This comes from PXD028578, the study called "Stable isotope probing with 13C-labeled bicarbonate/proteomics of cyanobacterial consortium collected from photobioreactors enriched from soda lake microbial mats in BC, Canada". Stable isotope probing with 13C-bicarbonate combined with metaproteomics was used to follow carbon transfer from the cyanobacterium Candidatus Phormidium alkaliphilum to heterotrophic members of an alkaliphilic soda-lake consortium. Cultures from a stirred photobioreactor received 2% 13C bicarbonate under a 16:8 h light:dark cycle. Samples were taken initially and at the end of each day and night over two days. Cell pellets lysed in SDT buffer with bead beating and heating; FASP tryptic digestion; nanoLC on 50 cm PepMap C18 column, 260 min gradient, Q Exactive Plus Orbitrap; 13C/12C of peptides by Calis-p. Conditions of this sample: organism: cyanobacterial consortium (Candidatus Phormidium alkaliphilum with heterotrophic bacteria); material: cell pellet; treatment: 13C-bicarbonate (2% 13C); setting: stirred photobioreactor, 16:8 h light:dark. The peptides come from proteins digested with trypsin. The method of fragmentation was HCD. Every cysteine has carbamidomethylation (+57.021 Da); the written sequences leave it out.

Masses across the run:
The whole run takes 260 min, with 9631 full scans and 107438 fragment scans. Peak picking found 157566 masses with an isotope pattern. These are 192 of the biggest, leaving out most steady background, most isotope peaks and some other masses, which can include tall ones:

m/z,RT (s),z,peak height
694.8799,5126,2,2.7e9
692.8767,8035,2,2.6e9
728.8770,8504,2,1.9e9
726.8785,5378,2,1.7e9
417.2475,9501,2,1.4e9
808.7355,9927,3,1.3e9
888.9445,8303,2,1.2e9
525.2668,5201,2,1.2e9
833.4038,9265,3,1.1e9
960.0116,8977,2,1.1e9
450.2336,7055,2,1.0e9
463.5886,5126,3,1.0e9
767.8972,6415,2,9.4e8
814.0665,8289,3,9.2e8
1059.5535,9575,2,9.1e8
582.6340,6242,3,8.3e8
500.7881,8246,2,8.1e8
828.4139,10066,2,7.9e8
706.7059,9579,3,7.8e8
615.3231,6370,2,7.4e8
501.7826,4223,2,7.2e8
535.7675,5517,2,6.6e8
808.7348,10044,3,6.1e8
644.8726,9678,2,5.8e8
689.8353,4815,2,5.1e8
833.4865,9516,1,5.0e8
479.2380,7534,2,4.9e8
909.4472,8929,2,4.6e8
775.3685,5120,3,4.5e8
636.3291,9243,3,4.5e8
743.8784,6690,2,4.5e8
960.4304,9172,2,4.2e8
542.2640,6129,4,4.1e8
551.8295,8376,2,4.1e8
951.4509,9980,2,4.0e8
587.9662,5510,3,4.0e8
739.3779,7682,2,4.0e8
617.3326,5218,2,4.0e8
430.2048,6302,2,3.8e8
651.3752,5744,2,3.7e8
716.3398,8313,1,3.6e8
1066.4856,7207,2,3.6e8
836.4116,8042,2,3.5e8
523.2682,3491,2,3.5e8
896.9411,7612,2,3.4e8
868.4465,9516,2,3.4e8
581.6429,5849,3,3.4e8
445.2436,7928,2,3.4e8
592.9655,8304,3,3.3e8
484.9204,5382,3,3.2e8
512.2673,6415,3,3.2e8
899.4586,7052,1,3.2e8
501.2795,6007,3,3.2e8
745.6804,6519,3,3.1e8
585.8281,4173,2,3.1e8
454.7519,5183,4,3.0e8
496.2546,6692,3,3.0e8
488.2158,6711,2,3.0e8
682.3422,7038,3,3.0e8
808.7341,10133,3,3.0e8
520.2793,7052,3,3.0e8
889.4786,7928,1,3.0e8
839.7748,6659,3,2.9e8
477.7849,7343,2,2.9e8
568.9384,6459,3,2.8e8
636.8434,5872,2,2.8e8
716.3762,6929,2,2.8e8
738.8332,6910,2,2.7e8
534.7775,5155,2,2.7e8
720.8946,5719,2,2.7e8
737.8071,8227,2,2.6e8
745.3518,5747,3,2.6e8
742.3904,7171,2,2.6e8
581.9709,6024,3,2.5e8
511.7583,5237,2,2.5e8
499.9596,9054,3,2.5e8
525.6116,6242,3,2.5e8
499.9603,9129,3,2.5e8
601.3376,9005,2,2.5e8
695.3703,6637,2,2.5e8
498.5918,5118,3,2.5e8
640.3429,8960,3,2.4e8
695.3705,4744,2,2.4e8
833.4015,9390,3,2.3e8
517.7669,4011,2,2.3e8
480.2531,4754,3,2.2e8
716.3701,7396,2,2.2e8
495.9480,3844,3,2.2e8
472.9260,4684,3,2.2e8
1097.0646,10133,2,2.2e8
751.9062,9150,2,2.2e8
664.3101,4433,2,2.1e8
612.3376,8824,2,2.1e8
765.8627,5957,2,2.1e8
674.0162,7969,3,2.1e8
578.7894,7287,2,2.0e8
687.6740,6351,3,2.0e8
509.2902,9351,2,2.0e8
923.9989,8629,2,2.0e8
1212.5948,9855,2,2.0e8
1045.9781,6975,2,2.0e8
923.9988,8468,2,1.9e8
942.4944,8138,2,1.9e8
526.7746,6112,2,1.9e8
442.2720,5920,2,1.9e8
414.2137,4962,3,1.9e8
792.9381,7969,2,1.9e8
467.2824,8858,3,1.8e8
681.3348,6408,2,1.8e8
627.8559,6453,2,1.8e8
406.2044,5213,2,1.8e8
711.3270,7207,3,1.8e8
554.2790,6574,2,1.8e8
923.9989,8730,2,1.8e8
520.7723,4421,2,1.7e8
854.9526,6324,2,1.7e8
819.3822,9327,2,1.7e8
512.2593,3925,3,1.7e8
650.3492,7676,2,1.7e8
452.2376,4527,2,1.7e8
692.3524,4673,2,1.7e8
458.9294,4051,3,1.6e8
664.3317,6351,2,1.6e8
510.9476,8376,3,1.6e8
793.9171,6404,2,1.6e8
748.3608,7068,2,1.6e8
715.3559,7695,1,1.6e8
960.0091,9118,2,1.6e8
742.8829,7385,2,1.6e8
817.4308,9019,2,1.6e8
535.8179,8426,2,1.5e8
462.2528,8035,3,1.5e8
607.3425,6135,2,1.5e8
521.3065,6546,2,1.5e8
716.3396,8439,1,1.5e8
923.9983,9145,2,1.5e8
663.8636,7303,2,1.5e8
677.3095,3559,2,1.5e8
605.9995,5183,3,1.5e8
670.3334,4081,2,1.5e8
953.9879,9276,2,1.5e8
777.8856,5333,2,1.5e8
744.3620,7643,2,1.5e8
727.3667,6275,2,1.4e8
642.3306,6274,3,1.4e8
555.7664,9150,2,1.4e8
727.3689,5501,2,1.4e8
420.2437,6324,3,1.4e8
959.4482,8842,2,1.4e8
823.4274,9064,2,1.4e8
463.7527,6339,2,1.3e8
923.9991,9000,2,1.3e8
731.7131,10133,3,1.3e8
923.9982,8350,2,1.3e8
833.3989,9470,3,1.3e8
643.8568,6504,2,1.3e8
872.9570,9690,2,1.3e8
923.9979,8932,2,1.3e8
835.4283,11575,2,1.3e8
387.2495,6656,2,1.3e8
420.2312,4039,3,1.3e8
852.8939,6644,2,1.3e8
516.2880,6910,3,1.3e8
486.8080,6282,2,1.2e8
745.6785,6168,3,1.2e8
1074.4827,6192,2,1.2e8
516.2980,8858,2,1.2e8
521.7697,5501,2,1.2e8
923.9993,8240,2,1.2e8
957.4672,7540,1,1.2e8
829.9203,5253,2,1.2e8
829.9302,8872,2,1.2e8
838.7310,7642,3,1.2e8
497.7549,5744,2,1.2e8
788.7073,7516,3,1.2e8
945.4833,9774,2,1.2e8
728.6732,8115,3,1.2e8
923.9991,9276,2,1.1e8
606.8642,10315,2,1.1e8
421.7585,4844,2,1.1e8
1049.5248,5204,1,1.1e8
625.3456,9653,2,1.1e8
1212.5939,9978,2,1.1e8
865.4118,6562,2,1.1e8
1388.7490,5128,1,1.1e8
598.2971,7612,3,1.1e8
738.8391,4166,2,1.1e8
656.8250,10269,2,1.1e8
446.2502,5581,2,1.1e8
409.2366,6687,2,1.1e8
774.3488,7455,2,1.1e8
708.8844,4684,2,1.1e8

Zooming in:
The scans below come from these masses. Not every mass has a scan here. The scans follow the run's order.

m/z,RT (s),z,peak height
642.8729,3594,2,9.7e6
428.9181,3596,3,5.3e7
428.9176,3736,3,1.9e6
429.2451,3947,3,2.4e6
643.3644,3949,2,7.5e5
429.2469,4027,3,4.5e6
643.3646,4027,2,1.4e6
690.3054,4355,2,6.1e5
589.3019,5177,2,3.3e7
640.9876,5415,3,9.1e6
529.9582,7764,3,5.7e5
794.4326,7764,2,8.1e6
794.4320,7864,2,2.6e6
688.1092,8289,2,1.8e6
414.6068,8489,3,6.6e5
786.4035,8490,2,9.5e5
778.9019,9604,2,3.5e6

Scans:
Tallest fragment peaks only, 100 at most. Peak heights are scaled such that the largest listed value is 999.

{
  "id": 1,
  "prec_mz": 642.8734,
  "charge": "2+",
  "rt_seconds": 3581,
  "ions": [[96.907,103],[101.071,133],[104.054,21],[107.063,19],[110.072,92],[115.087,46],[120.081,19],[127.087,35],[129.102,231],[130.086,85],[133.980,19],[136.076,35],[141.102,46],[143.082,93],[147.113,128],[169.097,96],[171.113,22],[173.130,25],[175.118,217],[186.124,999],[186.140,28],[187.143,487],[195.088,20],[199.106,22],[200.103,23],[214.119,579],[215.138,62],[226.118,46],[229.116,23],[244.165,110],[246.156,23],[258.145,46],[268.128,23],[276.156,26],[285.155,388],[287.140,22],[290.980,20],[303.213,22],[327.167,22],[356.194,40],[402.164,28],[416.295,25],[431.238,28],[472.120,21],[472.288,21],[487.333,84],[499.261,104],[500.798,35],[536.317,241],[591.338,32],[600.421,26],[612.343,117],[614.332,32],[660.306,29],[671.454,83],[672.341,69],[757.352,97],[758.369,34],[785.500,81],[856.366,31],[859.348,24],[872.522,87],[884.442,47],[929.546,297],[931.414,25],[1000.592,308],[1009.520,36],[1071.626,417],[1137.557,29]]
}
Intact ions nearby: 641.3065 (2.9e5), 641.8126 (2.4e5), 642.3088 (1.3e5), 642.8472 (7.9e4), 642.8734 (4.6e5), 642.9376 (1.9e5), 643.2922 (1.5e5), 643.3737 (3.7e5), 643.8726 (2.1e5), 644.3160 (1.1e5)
Annotated peaks: {"175.118": "y1 +R", "303.213": "y2 +K", "416.295": "y3 +L", "487.333": "y4 +A", "600.421": "y5 +I", "671.454": "y6 +A", "785.500": "y7 +N", "872.522": "y8 +S", "929.546": "y9 +G", "1000.592": "y10 +A", "500.798": "y10^2", "1071.626": "y11 +A", "536.317": "y11^2", "214.119": "b2 +NV", "285.155": "b3 +A", "356.194": "b4 +A", "268.128": "b3-NH3", "186.124": "a2", "115.087": "internal-AA-CO", "143.082": "internal-AA", "171.113": "internal-VA", "200.103": "internal-AAG"}
Interpretation: NVAAGSNAIALKR
ID confidence: confident, 99%

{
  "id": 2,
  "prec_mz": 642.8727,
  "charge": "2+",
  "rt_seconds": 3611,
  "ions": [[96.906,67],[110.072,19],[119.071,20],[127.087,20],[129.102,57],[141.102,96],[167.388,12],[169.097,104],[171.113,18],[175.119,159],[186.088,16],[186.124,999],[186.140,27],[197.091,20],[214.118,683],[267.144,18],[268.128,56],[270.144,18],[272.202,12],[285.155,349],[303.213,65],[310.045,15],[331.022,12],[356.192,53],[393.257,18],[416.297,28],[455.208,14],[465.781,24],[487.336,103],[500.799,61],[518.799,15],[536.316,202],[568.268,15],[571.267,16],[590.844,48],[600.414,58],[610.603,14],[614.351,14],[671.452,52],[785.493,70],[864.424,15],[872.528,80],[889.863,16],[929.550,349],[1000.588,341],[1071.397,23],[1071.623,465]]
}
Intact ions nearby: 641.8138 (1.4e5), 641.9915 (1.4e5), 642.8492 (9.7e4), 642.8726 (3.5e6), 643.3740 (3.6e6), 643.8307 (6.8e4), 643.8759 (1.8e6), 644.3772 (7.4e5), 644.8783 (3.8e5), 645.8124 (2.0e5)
Same precursor as scan 1. The peaks in common include scan 1's y6, y7, y8, y9, y10, y10^2, y11 and y11^2.
Annotated peaks: {"175.119": "y1 +R", "303.213": "y2 +K", "416.297": "y3 +L", "487.336": "y4 +A", "600.414": "y5 +I", "671.452": "y6 +A", "785.493": "y7 +N", "393.257": "y7^2", "872.528": "y8 +S", "929.550": "y9 +G", "1000.588": "y10 +A", "500.799": "y10^2", "1071.623": "y11 +A", "536.316": "y11^2", "214.118": "b2 +NV", "285.155": "b3 +A", "356.192": "b4 +A", "197.091": "b2-NH3", "267.144": "b3-H2O", "268.128": "b3-NH3", "186.124": "a2", "171.113": "internal-VA", "186.088": "internal-NA"}
Interpretation: NVAAGSNAIALKR
ID confidence: confident, 99%

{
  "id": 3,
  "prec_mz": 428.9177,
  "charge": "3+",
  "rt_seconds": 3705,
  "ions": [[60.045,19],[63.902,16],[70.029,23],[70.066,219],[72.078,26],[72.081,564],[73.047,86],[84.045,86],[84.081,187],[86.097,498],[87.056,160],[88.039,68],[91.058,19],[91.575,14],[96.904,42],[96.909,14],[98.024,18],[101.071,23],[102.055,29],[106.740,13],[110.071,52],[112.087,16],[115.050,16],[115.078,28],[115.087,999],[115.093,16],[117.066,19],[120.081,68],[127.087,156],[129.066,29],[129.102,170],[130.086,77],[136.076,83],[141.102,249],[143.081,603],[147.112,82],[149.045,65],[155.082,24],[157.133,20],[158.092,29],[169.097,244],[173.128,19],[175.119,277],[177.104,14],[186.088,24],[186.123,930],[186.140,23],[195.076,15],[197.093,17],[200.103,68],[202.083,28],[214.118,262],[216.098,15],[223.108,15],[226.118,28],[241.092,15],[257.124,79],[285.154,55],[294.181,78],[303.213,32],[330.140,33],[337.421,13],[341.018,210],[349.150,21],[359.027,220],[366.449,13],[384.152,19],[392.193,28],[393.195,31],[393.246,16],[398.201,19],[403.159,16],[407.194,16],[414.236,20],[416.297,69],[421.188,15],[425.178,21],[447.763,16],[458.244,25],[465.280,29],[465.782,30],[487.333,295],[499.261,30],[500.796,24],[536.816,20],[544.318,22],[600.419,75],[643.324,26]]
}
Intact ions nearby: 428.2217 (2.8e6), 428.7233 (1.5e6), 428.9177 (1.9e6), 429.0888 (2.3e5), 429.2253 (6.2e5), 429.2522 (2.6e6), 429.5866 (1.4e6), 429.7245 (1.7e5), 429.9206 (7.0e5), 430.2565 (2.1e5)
Same neutral mass as scan 2, at another charge, but 2 min later. Shared peaks include that scan's b2, b3, y1, y2, y3, y4, y5 and y10^2.
Annotated peaks: {"175.119": "y1 +R", "303.213": "y2 +K", "416.297": "y3 +L", "487.333": "y4 +A", "600.419": "y5 +I", "393.246": "y7^2 +NA", "465.280": "y9^2 +GS", "500.796": "y10^2 +A", "214.118": "b2 +NV", "285.154": "b3 +A", "158.092": "y1-NH3", "197.093": "b2-NH3", "87.056": "a1", "186.123": "a2", "200.103": "internal-AAG", "216.098": "internal-AGS", "330.140": "internal-AGSN", "60.045": "Imm-S", "72.081": "Imm-V", "84.081": "Imm-K-NH3", "86.097": "Imm-L/I", "112.087": "Imm-R-NH3", "465.782": "y9^2+i"}
Interpretation: NVAAGSNAIALKR
ID confidence: confident, 99%

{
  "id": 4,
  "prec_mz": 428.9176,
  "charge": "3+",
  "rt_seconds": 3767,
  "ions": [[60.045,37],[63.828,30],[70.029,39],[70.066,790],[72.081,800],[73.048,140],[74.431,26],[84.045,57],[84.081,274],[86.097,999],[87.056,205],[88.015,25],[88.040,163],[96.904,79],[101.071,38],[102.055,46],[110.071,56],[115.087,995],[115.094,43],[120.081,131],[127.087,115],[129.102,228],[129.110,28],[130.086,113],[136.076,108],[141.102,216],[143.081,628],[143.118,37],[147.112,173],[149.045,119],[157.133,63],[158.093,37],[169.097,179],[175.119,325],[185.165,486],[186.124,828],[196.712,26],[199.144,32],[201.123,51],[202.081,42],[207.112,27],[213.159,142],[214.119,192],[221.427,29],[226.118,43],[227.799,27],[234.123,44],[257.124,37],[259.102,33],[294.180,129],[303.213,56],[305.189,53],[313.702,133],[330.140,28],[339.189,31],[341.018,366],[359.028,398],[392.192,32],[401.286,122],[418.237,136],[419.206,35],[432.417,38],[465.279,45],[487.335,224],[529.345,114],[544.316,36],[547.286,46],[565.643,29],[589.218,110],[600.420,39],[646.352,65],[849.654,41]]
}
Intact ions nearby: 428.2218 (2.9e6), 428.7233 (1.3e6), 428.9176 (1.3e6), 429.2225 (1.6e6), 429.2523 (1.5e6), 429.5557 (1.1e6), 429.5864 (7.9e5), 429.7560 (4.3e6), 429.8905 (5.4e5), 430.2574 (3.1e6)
The same neutral mass as scan 2, in a different charge state, but 3 min later. Recurring here: scan 2's b2, y1, y2, y4 and y5.
Annotated peaks: {"175.119": "y1 +R", "303.213": "y2 +K", "487.335": "y4 +AL", "600.420": "y5 +I", "465.279": "y9^2", "214.119": "b2 +NV", "158.093": "y1-NH3", "87.056": "a1", "186.124": "a2", "259.102": "internal-GSN", "330.140": "internal-AGSN", "60.045": "Imm-S", "72.081": "Imm-V", "84.081": "Imm-K-NH3", "86.097": "Imm-L/I"}
Interpretation: NVAAGSNAIALKR
ID confidence: confident, 98%

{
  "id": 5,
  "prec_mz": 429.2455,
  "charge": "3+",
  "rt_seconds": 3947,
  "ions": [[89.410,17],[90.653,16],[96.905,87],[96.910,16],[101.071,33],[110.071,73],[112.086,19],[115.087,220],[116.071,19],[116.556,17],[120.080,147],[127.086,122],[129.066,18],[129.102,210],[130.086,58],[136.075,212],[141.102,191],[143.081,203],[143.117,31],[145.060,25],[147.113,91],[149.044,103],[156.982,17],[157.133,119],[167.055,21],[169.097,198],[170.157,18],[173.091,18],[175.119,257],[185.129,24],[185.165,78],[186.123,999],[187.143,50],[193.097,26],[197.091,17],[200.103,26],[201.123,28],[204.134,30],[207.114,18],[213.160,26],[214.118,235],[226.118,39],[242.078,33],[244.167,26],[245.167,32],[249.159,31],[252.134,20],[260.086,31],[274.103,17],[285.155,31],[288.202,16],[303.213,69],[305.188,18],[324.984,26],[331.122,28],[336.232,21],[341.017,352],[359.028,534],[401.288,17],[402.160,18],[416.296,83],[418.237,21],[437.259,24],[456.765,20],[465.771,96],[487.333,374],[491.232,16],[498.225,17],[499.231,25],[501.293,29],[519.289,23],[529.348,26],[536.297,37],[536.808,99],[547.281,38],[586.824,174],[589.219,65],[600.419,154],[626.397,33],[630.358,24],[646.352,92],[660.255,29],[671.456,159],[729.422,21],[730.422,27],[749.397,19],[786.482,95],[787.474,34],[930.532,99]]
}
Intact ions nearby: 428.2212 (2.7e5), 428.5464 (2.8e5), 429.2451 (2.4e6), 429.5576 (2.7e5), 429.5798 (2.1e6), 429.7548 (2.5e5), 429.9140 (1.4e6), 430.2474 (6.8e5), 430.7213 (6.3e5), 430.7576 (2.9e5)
Against scan 1, this peptide measures about 0.98 Da heavier. Shared peaks include scan 1's b2, b3, y1, y2, y3, y4, y5 and y6. Moved by the same mass, divided by the ion's charge: scan 1's y7 to 786.482, y9 to 930.532, y10^2 to 501.293, y11^2 to 536.808.
Annotated peaks: {"175.119": "y1 +R", "303.213": "y2 +K", "416.296": "y3 +L", "487.333": "y4 +A", "244.167": "y4^2", "600.419": "y5 +I", "671.456": "y6 +A", "336.232": "y6^2", "786.482": "y7 +N[+0.9840]", "437.259": "y8^2 +S", "930.532": "y9 +G", "465.771": "y9^2", "501.293": "y10^2 +A", "536.808": "y11^2 +A", "214.118": "b2 +NV", "285.155": "b3 +A", "456.765": "y9-H2O^2", "197.091": "b2-NH3", "186.123": "a2", "200.103": "internal-AAG", "242.078": "internal-GSN[+0.9840]-H2O", "260.086": "internal-GSN[+0.9840]", "274.103": "internal-SN[+0.9840]A", "331.122": "internal-AGSN[+0.9840]", "112.086": "Imm-R-NH3"}
Interpretation: NVAAGSN[+0.9840]AIALKR
ID confidence: confident, 99%

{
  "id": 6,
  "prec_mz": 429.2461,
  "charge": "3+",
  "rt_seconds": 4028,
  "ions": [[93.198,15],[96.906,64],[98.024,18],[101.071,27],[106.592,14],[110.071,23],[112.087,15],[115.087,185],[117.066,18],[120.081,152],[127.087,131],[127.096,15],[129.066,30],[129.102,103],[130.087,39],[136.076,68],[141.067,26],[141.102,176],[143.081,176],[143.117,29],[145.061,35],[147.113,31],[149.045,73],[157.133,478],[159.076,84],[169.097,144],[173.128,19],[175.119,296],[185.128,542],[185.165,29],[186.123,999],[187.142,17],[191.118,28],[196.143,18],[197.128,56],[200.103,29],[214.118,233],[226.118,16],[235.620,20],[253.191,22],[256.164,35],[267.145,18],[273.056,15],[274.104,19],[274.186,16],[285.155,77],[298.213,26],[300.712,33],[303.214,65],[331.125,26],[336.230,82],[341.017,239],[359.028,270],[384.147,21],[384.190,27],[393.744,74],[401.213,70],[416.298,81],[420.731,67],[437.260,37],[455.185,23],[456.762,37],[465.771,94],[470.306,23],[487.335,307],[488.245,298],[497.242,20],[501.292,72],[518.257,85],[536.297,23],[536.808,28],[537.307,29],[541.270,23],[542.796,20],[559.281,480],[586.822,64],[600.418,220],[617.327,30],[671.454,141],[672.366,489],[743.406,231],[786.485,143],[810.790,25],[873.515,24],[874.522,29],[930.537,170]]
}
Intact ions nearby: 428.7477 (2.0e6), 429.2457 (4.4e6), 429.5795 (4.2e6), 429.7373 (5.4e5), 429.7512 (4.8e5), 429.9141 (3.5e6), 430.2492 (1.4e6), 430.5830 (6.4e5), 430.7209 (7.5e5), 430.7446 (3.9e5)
The same precursor as scan 5. Recurring here: scan 5's y6, y6^2, y7, y8^2, y9, y9^2, y10^2 and y11^2.
Annotated peaks: {"175.119": "y1 +R", "303.214": "y2 +K", "416.298": "y3 +L", "487.335": "y4 +A", "600.418": "y5 +I", "300.712": "y5^2", "671.454": "y6 +A", "336.230": "y6^2", "786.485": "y7 +N[+0.9840]", "393.744": "y7^2", "873.515": "y8 +S", "437.260": "y8^2", "930.537": "y9 +G", "465.771": "y9^2", "501.292": "y10^2 +A", "536.808": "y11^2 +A", "214.118": "b2 +NV", "285.155": "b3 +A", "470.306": "y4-NH3", "456.762": "y9-H2O^2", "267.145": "b3-H2O", "186.123": "a2", "200.103": "internal-AAG", "256.164": "internal-AIA", "274.104": "internal-SN[+0.9840]A", "298.213": "internal-IAL", "331.125": "internal-AGSN[+0.9840]", "112.087": "Imm-R-NH3", "537.307": "y11^2+i"}
Interpretation: NVAAGSN[+0.9840]AIALKR
ID confidence: confident, 99%

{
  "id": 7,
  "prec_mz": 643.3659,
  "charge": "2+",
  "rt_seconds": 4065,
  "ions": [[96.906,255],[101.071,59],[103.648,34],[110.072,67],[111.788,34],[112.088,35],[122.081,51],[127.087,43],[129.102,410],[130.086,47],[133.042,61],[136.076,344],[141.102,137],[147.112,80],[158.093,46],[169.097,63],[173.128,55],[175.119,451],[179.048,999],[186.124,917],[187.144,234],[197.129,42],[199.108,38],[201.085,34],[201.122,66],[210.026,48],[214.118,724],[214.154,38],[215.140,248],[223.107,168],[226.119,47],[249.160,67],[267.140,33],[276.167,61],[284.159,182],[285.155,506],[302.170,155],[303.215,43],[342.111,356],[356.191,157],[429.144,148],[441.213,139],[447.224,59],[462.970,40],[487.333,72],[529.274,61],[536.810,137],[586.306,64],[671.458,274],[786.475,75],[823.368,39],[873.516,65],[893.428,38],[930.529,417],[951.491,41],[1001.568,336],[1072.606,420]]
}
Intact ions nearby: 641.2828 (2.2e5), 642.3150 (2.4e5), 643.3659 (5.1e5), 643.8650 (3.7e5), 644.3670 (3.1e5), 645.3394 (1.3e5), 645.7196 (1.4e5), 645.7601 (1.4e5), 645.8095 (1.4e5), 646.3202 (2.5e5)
Same neutral mass as scan 6, at another charge. Recurring here: scan 6's y1, y2, y4, y6, y7, y8, y9 and y11^2.
Annotated peaks: {"175.119": "y1 +R", "303.215": "y2 +K", "487.333": "y4 +AL", "671.458": "y6 +AI", "786.475": "y7 +N[+0.9840]", "873.516": "y8 +S", "930.529": "y9 +G", "1001.568": "y10 +A", "1072.606": "y11 +A", "536.810": "y11^2", "214.118": "b2 +NV", "285.155": "b3 +A", "356.191": "b4 +A", "158.093": "y1-NH3", "267.140": "b3-H2O", "186.124": "a2", "112.088": "Imm-R-NH3"}
Interpretation: NVAAGSN[+0.9840]AIALKR
ID confidence: confident, 99%

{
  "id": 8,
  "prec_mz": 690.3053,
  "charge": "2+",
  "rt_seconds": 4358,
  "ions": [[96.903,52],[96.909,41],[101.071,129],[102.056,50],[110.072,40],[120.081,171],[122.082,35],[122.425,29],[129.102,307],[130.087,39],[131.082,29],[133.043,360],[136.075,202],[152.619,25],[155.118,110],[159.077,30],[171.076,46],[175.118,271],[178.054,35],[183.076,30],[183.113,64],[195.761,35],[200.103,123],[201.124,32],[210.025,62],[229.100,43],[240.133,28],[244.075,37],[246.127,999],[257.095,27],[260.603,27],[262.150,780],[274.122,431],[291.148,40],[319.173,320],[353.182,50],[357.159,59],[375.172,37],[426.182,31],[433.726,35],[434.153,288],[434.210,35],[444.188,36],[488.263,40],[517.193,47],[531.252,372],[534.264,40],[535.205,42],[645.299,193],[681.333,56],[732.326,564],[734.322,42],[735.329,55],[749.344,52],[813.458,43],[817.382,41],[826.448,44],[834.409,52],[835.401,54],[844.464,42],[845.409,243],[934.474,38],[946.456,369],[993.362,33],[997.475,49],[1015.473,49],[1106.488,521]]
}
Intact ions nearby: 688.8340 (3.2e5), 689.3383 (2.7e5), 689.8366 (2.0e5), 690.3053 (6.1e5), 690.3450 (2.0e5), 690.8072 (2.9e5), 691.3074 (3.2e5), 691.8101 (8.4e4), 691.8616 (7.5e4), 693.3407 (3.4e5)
Annotated peaks: {"175.118": "y1 +R", "319.173": "y3 +SG", "531.252": "y5 +PD", "645.299": "y6 +N", "732.326": "y7 +S", "845.409": "y8 +L", "946.456": "y9 +T", "1106.488": "y10 +C", "274.122": "b2 +CL", "434.153": "b3 +C", "535.205": "b4 +T", "517.193": "b4-H2O", "133.043": "a1", "246.127": "a2", "183.113": "internal-LS-H2O", "201.124": "internal-LS", "357.159": "internal-LCT-H2O", "375.172": "internal-LCT"}
Interpretation: CLCTLSNPDSGR
ID confidence: confident, 99%

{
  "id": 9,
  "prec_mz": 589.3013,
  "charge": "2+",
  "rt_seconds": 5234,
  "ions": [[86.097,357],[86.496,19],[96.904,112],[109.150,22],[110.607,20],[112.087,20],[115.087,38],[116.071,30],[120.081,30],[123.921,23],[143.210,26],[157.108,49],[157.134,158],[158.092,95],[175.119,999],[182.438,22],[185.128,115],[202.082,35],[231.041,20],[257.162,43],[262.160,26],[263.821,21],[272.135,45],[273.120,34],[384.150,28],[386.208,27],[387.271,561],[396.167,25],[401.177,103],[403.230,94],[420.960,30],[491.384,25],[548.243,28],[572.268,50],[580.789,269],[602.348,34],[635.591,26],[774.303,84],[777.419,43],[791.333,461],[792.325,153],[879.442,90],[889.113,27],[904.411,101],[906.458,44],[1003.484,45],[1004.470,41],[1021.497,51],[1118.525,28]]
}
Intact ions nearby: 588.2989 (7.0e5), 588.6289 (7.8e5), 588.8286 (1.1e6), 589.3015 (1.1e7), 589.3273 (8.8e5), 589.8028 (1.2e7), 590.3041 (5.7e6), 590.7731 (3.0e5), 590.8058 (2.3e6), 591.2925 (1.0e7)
Annotated peaks: nothing assigned
Interpretation: unknown

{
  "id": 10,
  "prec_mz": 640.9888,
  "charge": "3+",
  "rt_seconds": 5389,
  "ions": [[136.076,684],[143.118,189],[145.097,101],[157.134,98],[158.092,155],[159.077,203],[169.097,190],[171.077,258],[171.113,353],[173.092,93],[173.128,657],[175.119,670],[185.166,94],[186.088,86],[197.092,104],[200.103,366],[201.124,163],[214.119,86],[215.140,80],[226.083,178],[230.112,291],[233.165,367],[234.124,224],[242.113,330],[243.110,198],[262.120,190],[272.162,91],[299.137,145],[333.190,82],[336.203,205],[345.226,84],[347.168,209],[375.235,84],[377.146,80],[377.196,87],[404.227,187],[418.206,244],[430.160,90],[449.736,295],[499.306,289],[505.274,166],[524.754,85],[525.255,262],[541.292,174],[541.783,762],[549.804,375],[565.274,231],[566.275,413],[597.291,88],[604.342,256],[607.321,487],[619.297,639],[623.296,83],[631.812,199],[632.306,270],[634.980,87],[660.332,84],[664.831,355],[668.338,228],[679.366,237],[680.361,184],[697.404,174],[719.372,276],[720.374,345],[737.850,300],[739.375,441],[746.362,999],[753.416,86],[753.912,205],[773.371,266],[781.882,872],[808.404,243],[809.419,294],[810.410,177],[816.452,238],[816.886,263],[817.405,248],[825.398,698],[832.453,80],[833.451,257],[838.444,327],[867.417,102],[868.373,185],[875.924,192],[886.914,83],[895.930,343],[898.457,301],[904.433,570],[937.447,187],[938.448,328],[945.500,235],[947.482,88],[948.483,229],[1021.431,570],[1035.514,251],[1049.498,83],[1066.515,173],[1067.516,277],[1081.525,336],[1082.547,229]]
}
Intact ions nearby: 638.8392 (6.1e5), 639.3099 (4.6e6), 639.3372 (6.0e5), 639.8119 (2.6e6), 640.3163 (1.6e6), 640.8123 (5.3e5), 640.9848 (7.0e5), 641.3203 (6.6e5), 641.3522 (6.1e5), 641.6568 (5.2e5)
Annotated peaks: nothing assigned
Interpretation: unknown

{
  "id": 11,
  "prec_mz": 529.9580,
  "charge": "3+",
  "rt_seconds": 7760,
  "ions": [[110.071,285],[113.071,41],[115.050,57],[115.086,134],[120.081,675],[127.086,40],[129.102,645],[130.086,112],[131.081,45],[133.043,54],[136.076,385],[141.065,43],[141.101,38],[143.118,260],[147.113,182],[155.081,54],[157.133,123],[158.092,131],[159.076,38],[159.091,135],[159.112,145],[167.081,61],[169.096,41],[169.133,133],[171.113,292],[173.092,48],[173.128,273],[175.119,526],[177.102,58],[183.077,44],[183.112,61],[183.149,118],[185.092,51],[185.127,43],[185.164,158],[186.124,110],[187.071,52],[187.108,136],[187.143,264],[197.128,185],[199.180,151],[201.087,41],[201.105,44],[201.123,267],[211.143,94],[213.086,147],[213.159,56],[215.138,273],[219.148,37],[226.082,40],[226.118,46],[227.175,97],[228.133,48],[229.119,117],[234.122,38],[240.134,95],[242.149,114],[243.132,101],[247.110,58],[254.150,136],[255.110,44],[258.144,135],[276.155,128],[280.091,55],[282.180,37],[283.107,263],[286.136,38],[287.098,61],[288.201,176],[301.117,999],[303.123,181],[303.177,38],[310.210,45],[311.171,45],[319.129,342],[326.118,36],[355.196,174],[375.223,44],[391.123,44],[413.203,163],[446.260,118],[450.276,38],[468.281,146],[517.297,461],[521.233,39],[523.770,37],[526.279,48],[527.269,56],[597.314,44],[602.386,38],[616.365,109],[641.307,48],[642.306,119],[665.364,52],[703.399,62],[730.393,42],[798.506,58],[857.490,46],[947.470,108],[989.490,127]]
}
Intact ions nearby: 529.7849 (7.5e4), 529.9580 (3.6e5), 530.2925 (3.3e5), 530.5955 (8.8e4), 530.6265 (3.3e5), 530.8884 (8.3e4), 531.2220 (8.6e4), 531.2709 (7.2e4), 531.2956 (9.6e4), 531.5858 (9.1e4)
Annotated peaks: {"147.113": "y1 +K", "276.155": "y2 +E", "375.223": "y3 +V", "446.260": "y4 +A", "517.297": "y5 +A", "616.365": "y6 +V", "703.399": "y7 +S", "989.490": "y11", "159.076": "b2 +GT", "129.102": "y1-H2O", "130.086": "y1-NH3", "258.144": "y2-H2O", "141.065": "b2-H2O", "254.150": "b3-H2O", "355.196": "b4-H2O", "468.281": "b5-H2O", "131.081": "a2"}
Interpretation: GTITIIGGGDSVAAVEK
ID confidence: confident, 99%

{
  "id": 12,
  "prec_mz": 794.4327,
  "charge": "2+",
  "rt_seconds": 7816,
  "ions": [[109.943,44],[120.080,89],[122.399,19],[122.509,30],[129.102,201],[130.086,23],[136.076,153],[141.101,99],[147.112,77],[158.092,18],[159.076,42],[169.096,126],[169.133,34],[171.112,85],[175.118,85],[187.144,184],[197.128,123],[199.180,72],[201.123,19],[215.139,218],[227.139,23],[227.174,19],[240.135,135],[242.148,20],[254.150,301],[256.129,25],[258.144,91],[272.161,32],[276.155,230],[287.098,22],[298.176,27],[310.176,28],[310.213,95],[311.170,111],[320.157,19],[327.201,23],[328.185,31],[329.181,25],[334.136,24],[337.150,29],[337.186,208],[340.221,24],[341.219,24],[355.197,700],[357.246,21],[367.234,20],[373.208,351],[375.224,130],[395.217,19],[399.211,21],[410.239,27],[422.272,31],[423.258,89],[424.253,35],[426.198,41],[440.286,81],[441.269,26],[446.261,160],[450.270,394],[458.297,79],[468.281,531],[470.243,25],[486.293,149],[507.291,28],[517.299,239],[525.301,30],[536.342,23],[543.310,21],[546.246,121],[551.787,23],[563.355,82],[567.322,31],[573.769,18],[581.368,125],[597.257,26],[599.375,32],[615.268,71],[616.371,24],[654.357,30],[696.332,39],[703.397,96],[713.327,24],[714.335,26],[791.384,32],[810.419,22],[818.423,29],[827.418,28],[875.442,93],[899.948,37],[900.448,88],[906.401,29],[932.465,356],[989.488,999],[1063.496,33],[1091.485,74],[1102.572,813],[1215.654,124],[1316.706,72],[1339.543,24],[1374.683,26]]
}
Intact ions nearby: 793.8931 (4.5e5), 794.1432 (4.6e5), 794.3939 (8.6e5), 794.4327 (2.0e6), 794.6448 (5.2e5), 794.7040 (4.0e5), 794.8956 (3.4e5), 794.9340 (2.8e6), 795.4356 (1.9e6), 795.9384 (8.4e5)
Same neutral mass as scan 11, at another charge. Recurring here: that scan's y1, y2, y3, y4, y5, y6, y7 and y11.
Annotated peaks: {"147.112": "y1 +K", "276.155": "y2 +E", "375.224": "y3 +V", "446.261": "y4 +A", "517.299": "y5 +A", "616.371": "y6 +V", "703.397": "y7 +S", "818.423": "y8 +D", "875.442": "y9 +G", "932.465": "y10 +G", "989.488": "y11 +G", "1102.572": "y12 +I", "551.787": "y12^2", "1215.654": "y13 +I", "1316.706": "y14 +T", "159.076": "b2 +GT", "272.161": "b3 +I", "373.208": "b4 +T", "486.293": "b5 +I", "599.375": "b6 +I", "129.102": "y1-H2O", "130.086": "y1-NH3", "258.144": "y2-H2O", "254.150": "b3-H2O", "355.197": "b4-H2O", "468.281": "b5-H2O", "581.368": "b6-H2O", "458.297": "a5", "171.112": "internal-IG", "187.144": "internal-TI-CO", "197.128": "internal-TI-H2O", "199.180": "internal-II-CO", "215.139": "internal-TI", "227.174": "internal-II", "242.148": "internal-VAA", "287.098": "internal-GGGD", "329.181": "internal-SVAA", "341.219": "internal-IIGG"}
Interpretation: GTITIIGGGDSVAAVEK
ID confidence: confident, 99%

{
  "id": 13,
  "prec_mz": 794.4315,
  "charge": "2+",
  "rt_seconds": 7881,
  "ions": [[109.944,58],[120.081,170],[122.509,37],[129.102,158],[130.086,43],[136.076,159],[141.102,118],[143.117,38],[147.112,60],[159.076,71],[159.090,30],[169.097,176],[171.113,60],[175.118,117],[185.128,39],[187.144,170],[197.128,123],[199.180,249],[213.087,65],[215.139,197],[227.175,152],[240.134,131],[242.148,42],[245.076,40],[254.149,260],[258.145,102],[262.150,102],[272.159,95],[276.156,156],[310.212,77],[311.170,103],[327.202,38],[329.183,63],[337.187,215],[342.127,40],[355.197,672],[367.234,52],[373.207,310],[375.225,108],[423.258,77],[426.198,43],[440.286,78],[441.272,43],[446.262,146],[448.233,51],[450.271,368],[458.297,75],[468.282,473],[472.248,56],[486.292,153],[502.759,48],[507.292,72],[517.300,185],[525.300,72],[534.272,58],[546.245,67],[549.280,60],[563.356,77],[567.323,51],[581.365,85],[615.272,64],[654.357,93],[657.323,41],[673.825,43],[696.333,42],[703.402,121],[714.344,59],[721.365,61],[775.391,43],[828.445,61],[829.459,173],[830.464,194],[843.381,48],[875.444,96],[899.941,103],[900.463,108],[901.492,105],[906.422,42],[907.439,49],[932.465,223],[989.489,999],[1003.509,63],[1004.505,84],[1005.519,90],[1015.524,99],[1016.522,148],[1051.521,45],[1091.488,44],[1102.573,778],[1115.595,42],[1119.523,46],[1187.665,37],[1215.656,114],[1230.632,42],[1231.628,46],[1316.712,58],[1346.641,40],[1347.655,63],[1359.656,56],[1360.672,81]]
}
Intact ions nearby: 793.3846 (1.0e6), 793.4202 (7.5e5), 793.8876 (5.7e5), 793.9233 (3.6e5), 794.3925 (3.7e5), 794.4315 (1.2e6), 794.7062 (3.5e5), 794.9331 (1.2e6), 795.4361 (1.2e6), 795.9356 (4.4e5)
The same precursor as scan 12. Shared peaks include scan 12's y5, y7, y9, y10, y11, y12, y13 and y14.
Annotated peaks: {"147.112": "y1 +K", "276.156": "y2 +E", "375.225": "y3 +V", "446.262": "y4 +A", "517.300": "y5 +A", "703.402": "y7 +SV", "875.444": "y9 +GD", "932.465": "y10 +G", "989.489": "y11 +G", "1102.573": "y12 +I", "1215.656": "y13 +I", "1316.712": "y14 +T", "159.076": "b2 +GT", "272.159": "b3 +I", "373.207": "b4 +T", "486.292": "b5 +I", "129.102": "y1-H2O", "130.086": "y1-NH3", "258.145": "y2-H2O", "254.149": "b3-H2O", "355.197": "b4-H2O", "468.282": "b5-H2O", "581.365": "b6-H2O", "458.297": "a5", "143.117": "internal-IG-CO", "171.113": "internal-IG", "187.144": "internal-TI-CO", "197.128": "internal-TI-H2O", "199.180": "internal-II-CO", "215.139": "internal-TI", "227.175": "internal-II", "242.148": "internal-VAA", "329.183": "internal-SVAA"}
Interpretation: GTITIIGGGDSVAAVEK
ID confidence: confident, 99%

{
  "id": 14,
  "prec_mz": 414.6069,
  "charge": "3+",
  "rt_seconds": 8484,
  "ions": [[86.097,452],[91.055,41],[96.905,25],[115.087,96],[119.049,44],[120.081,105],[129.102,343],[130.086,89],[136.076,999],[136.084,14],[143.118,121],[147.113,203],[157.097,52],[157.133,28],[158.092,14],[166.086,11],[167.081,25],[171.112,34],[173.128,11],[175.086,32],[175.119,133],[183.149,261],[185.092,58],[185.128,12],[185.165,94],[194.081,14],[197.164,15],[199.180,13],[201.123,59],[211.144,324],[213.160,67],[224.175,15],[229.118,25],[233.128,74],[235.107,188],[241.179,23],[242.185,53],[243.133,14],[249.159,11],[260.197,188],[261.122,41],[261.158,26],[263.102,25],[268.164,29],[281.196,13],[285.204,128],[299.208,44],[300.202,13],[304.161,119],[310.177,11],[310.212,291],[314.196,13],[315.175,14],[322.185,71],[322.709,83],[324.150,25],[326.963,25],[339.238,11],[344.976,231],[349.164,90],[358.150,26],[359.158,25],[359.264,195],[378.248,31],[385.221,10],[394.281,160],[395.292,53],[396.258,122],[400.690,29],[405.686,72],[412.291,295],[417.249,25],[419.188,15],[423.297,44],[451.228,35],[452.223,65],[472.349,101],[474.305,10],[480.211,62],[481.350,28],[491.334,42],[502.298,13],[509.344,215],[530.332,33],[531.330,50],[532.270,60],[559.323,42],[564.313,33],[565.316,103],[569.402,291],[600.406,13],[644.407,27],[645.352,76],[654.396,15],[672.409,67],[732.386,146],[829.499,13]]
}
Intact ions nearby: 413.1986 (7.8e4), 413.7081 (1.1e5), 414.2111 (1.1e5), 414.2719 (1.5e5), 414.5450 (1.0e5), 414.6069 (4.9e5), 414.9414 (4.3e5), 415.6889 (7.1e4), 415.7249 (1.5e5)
Annotated peaks: {"147.113": "y1 +K", "260.197": "y2 +L", "359.264": "y3 +V", "472.349": "y4 +I", "569.402": "y5 +P", "285.204": "y5^2", "171.112": "b2 +GL", "299.208": "b3 +K", "412.291": "b4 +I", "509.344": "b5 +P", "672.409": "b6 +Y", "129.102": "y1-H2O", "130.086": "y1-NH3", "242.185": "y2-H2O", "281.196": "b3-H2O", "394.281": "b4-H2O", "491.334": "b5-H2O", "654.396": "b6-H2O", "143.118": "a2", "481.350": "a5", "183.149": "internal-IP-CO", "185.165": "internal-IV-CO", "211.144": "internal-IP", "213.160": "internal-IV", "233.128": "internal-PY-CO", "261.122": "internal-PY", "310.212": "internal-PIV", "339.238": "internal-KIP", "423.297": "internal-PIVL", "86.097": "Imm-L/I", "136.076": "Imm-Y"}
Interpretation: GLKIPYPIVLK as its M+1 isotope
ID confidence: confident, 99%

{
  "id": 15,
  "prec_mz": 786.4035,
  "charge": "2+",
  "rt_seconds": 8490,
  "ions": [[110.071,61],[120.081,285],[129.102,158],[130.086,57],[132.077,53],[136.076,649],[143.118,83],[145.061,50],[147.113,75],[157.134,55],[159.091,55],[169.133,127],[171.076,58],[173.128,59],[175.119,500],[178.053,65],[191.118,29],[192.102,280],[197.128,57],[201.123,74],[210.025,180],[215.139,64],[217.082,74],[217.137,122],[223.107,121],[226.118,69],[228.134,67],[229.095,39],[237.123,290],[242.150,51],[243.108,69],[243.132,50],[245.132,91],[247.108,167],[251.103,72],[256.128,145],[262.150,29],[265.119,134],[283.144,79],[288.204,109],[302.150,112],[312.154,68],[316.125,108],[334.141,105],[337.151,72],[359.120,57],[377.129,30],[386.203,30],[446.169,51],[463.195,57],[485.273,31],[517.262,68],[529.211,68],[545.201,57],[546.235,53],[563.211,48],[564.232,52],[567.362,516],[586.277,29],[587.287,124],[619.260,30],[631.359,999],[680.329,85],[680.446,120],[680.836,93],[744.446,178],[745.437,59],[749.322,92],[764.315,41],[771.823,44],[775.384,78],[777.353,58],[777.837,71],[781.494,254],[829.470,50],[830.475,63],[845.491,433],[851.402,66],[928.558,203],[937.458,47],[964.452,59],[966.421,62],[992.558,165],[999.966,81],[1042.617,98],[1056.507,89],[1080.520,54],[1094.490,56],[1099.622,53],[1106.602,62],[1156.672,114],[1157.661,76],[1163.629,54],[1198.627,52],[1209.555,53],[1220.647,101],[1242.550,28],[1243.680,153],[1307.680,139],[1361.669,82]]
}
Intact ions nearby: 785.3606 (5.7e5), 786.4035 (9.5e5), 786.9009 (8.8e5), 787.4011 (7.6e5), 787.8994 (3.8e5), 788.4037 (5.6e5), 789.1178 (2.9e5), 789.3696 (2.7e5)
Annotated peaks: {"175.119": "y1 +R", "288.204": "y2 +I", "631.359": "y5 +PM[+15.9949]V", "744.446": "y6 +I", "845.491": "y7 +T", "992.558": "y8 +F", "1106.602": "y9 +N", "1163.629": "y10 +G", "1220.647": "y11 +G", "1307.680": "y12 +S", "265.119": "b2 +YT", "567.362": "y5-CH4SO", "680.446": "y6-CH4SO", "781.494": "y7-CH4SO", "928.558": "y8-CH4SO", "1099.622": "y10-CH4SO", "1243.680": "y12-CH4SO", "247.108": "b2-H2O", "334.141": "b3-H2O", "563.211": "b6-NH3", "237.123": "a2", "229.095": "internal-GGN", "316.125": "internal-SGGN", "120.081": "Imm-F", "136.076": "Imm-Y"}
Interpretation: YTSGGNFTIPM[+15.9949]VIR
ID confidence: probable, 90%

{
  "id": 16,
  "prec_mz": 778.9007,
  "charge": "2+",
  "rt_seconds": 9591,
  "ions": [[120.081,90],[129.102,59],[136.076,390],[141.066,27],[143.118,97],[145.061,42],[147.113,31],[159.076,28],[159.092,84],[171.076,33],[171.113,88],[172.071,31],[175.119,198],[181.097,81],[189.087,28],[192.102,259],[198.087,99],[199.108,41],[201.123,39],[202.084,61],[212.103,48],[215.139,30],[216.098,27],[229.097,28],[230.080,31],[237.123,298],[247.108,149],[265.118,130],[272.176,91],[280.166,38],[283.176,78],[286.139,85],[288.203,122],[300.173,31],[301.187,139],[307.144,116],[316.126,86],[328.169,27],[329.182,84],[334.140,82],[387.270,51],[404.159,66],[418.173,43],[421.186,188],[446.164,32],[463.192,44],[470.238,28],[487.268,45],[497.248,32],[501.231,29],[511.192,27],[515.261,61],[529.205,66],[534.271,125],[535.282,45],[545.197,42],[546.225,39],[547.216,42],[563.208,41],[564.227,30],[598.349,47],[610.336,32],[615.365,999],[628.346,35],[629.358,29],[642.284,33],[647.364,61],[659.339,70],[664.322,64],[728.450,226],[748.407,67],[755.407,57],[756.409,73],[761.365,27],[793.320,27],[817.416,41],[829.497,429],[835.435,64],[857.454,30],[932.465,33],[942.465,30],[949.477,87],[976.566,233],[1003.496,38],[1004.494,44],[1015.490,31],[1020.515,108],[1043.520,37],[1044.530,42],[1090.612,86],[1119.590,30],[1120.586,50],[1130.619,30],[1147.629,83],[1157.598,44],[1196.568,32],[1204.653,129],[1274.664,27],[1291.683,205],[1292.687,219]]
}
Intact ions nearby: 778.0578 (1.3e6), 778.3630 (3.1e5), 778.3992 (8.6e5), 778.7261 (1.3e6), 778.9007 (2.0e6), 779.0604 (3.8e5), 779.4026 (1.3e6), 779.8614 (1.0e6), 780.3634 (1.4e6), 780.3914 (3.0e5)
Annotated peaks: {"175.119": "y1 +R", "288.203": "y2 +I", "387.270": "y3 +V", "615.365": "y5 +PM", "728.450": "y6 +I", "829.497": "y7 +T", "976.566": "y8 +F", "1090.612": "y9 +N", "1147.629": "y10 +G", "1204.653": "y11 +G", "1291.683": "y12 +S", "265.118": "b2 +YT", "1274.664": "y12-NH3", "247.108": "b2-H2O", "334.140": "b3-H2O", "563.208": "b6-NH3", "237.123": "a2", "145.061": "internal-SG", "171.076": "internal-TS-H2O", "172.071": "internal-GN", "189.087": "internal-TS", "202.084": "internal-SGG", "215.139": "internal-TI", "316.126": "internal-SGGN", "328.169": "internal-PMV", "120.081": "Imm-F", "136.076": "Imm-Y", "1292.687": "y12+i"}
Interpretation: YTSGGNFTIPMVIR as its M+1 isotope
ID confidence: confident, 99%

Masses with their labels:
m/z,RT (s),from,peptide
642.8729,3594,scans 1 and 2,NVAAGSNAIALKR
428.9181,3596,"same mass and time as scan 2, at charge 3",NVAAGSNAIALKR
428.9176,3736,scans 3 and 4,NVAAGSNAIALKR
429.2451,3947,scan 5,NVAAGSN[+0.9840]AIALKR
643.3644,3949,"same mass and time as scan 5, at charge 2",NVAAGSN[+0.9840]AIALKR
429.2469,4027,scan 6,NVAAGSN[+0.9840]AIALKR
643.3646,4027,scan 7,NVAAGSN[+0.9840]AIALKR
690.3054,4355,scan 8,CLCTLSNPDSGR
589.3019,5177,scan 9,unknown
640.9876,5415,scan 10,unknown
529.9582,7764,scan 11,GTITIIGGGDSVAAVEK
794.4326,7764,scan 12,GTITIIGGGDSVAAVEK
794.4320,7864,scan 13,GTITIIGGGDSVAAVEK
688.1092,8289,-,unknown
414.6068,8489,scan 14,GLKIPYPIVLK as its M+1 isotope
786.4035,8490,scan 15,YTSGGNFTIPM[+15.9949]VIR
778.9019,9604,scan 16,YTSGGNFTIPMVIR as its M+1 isotope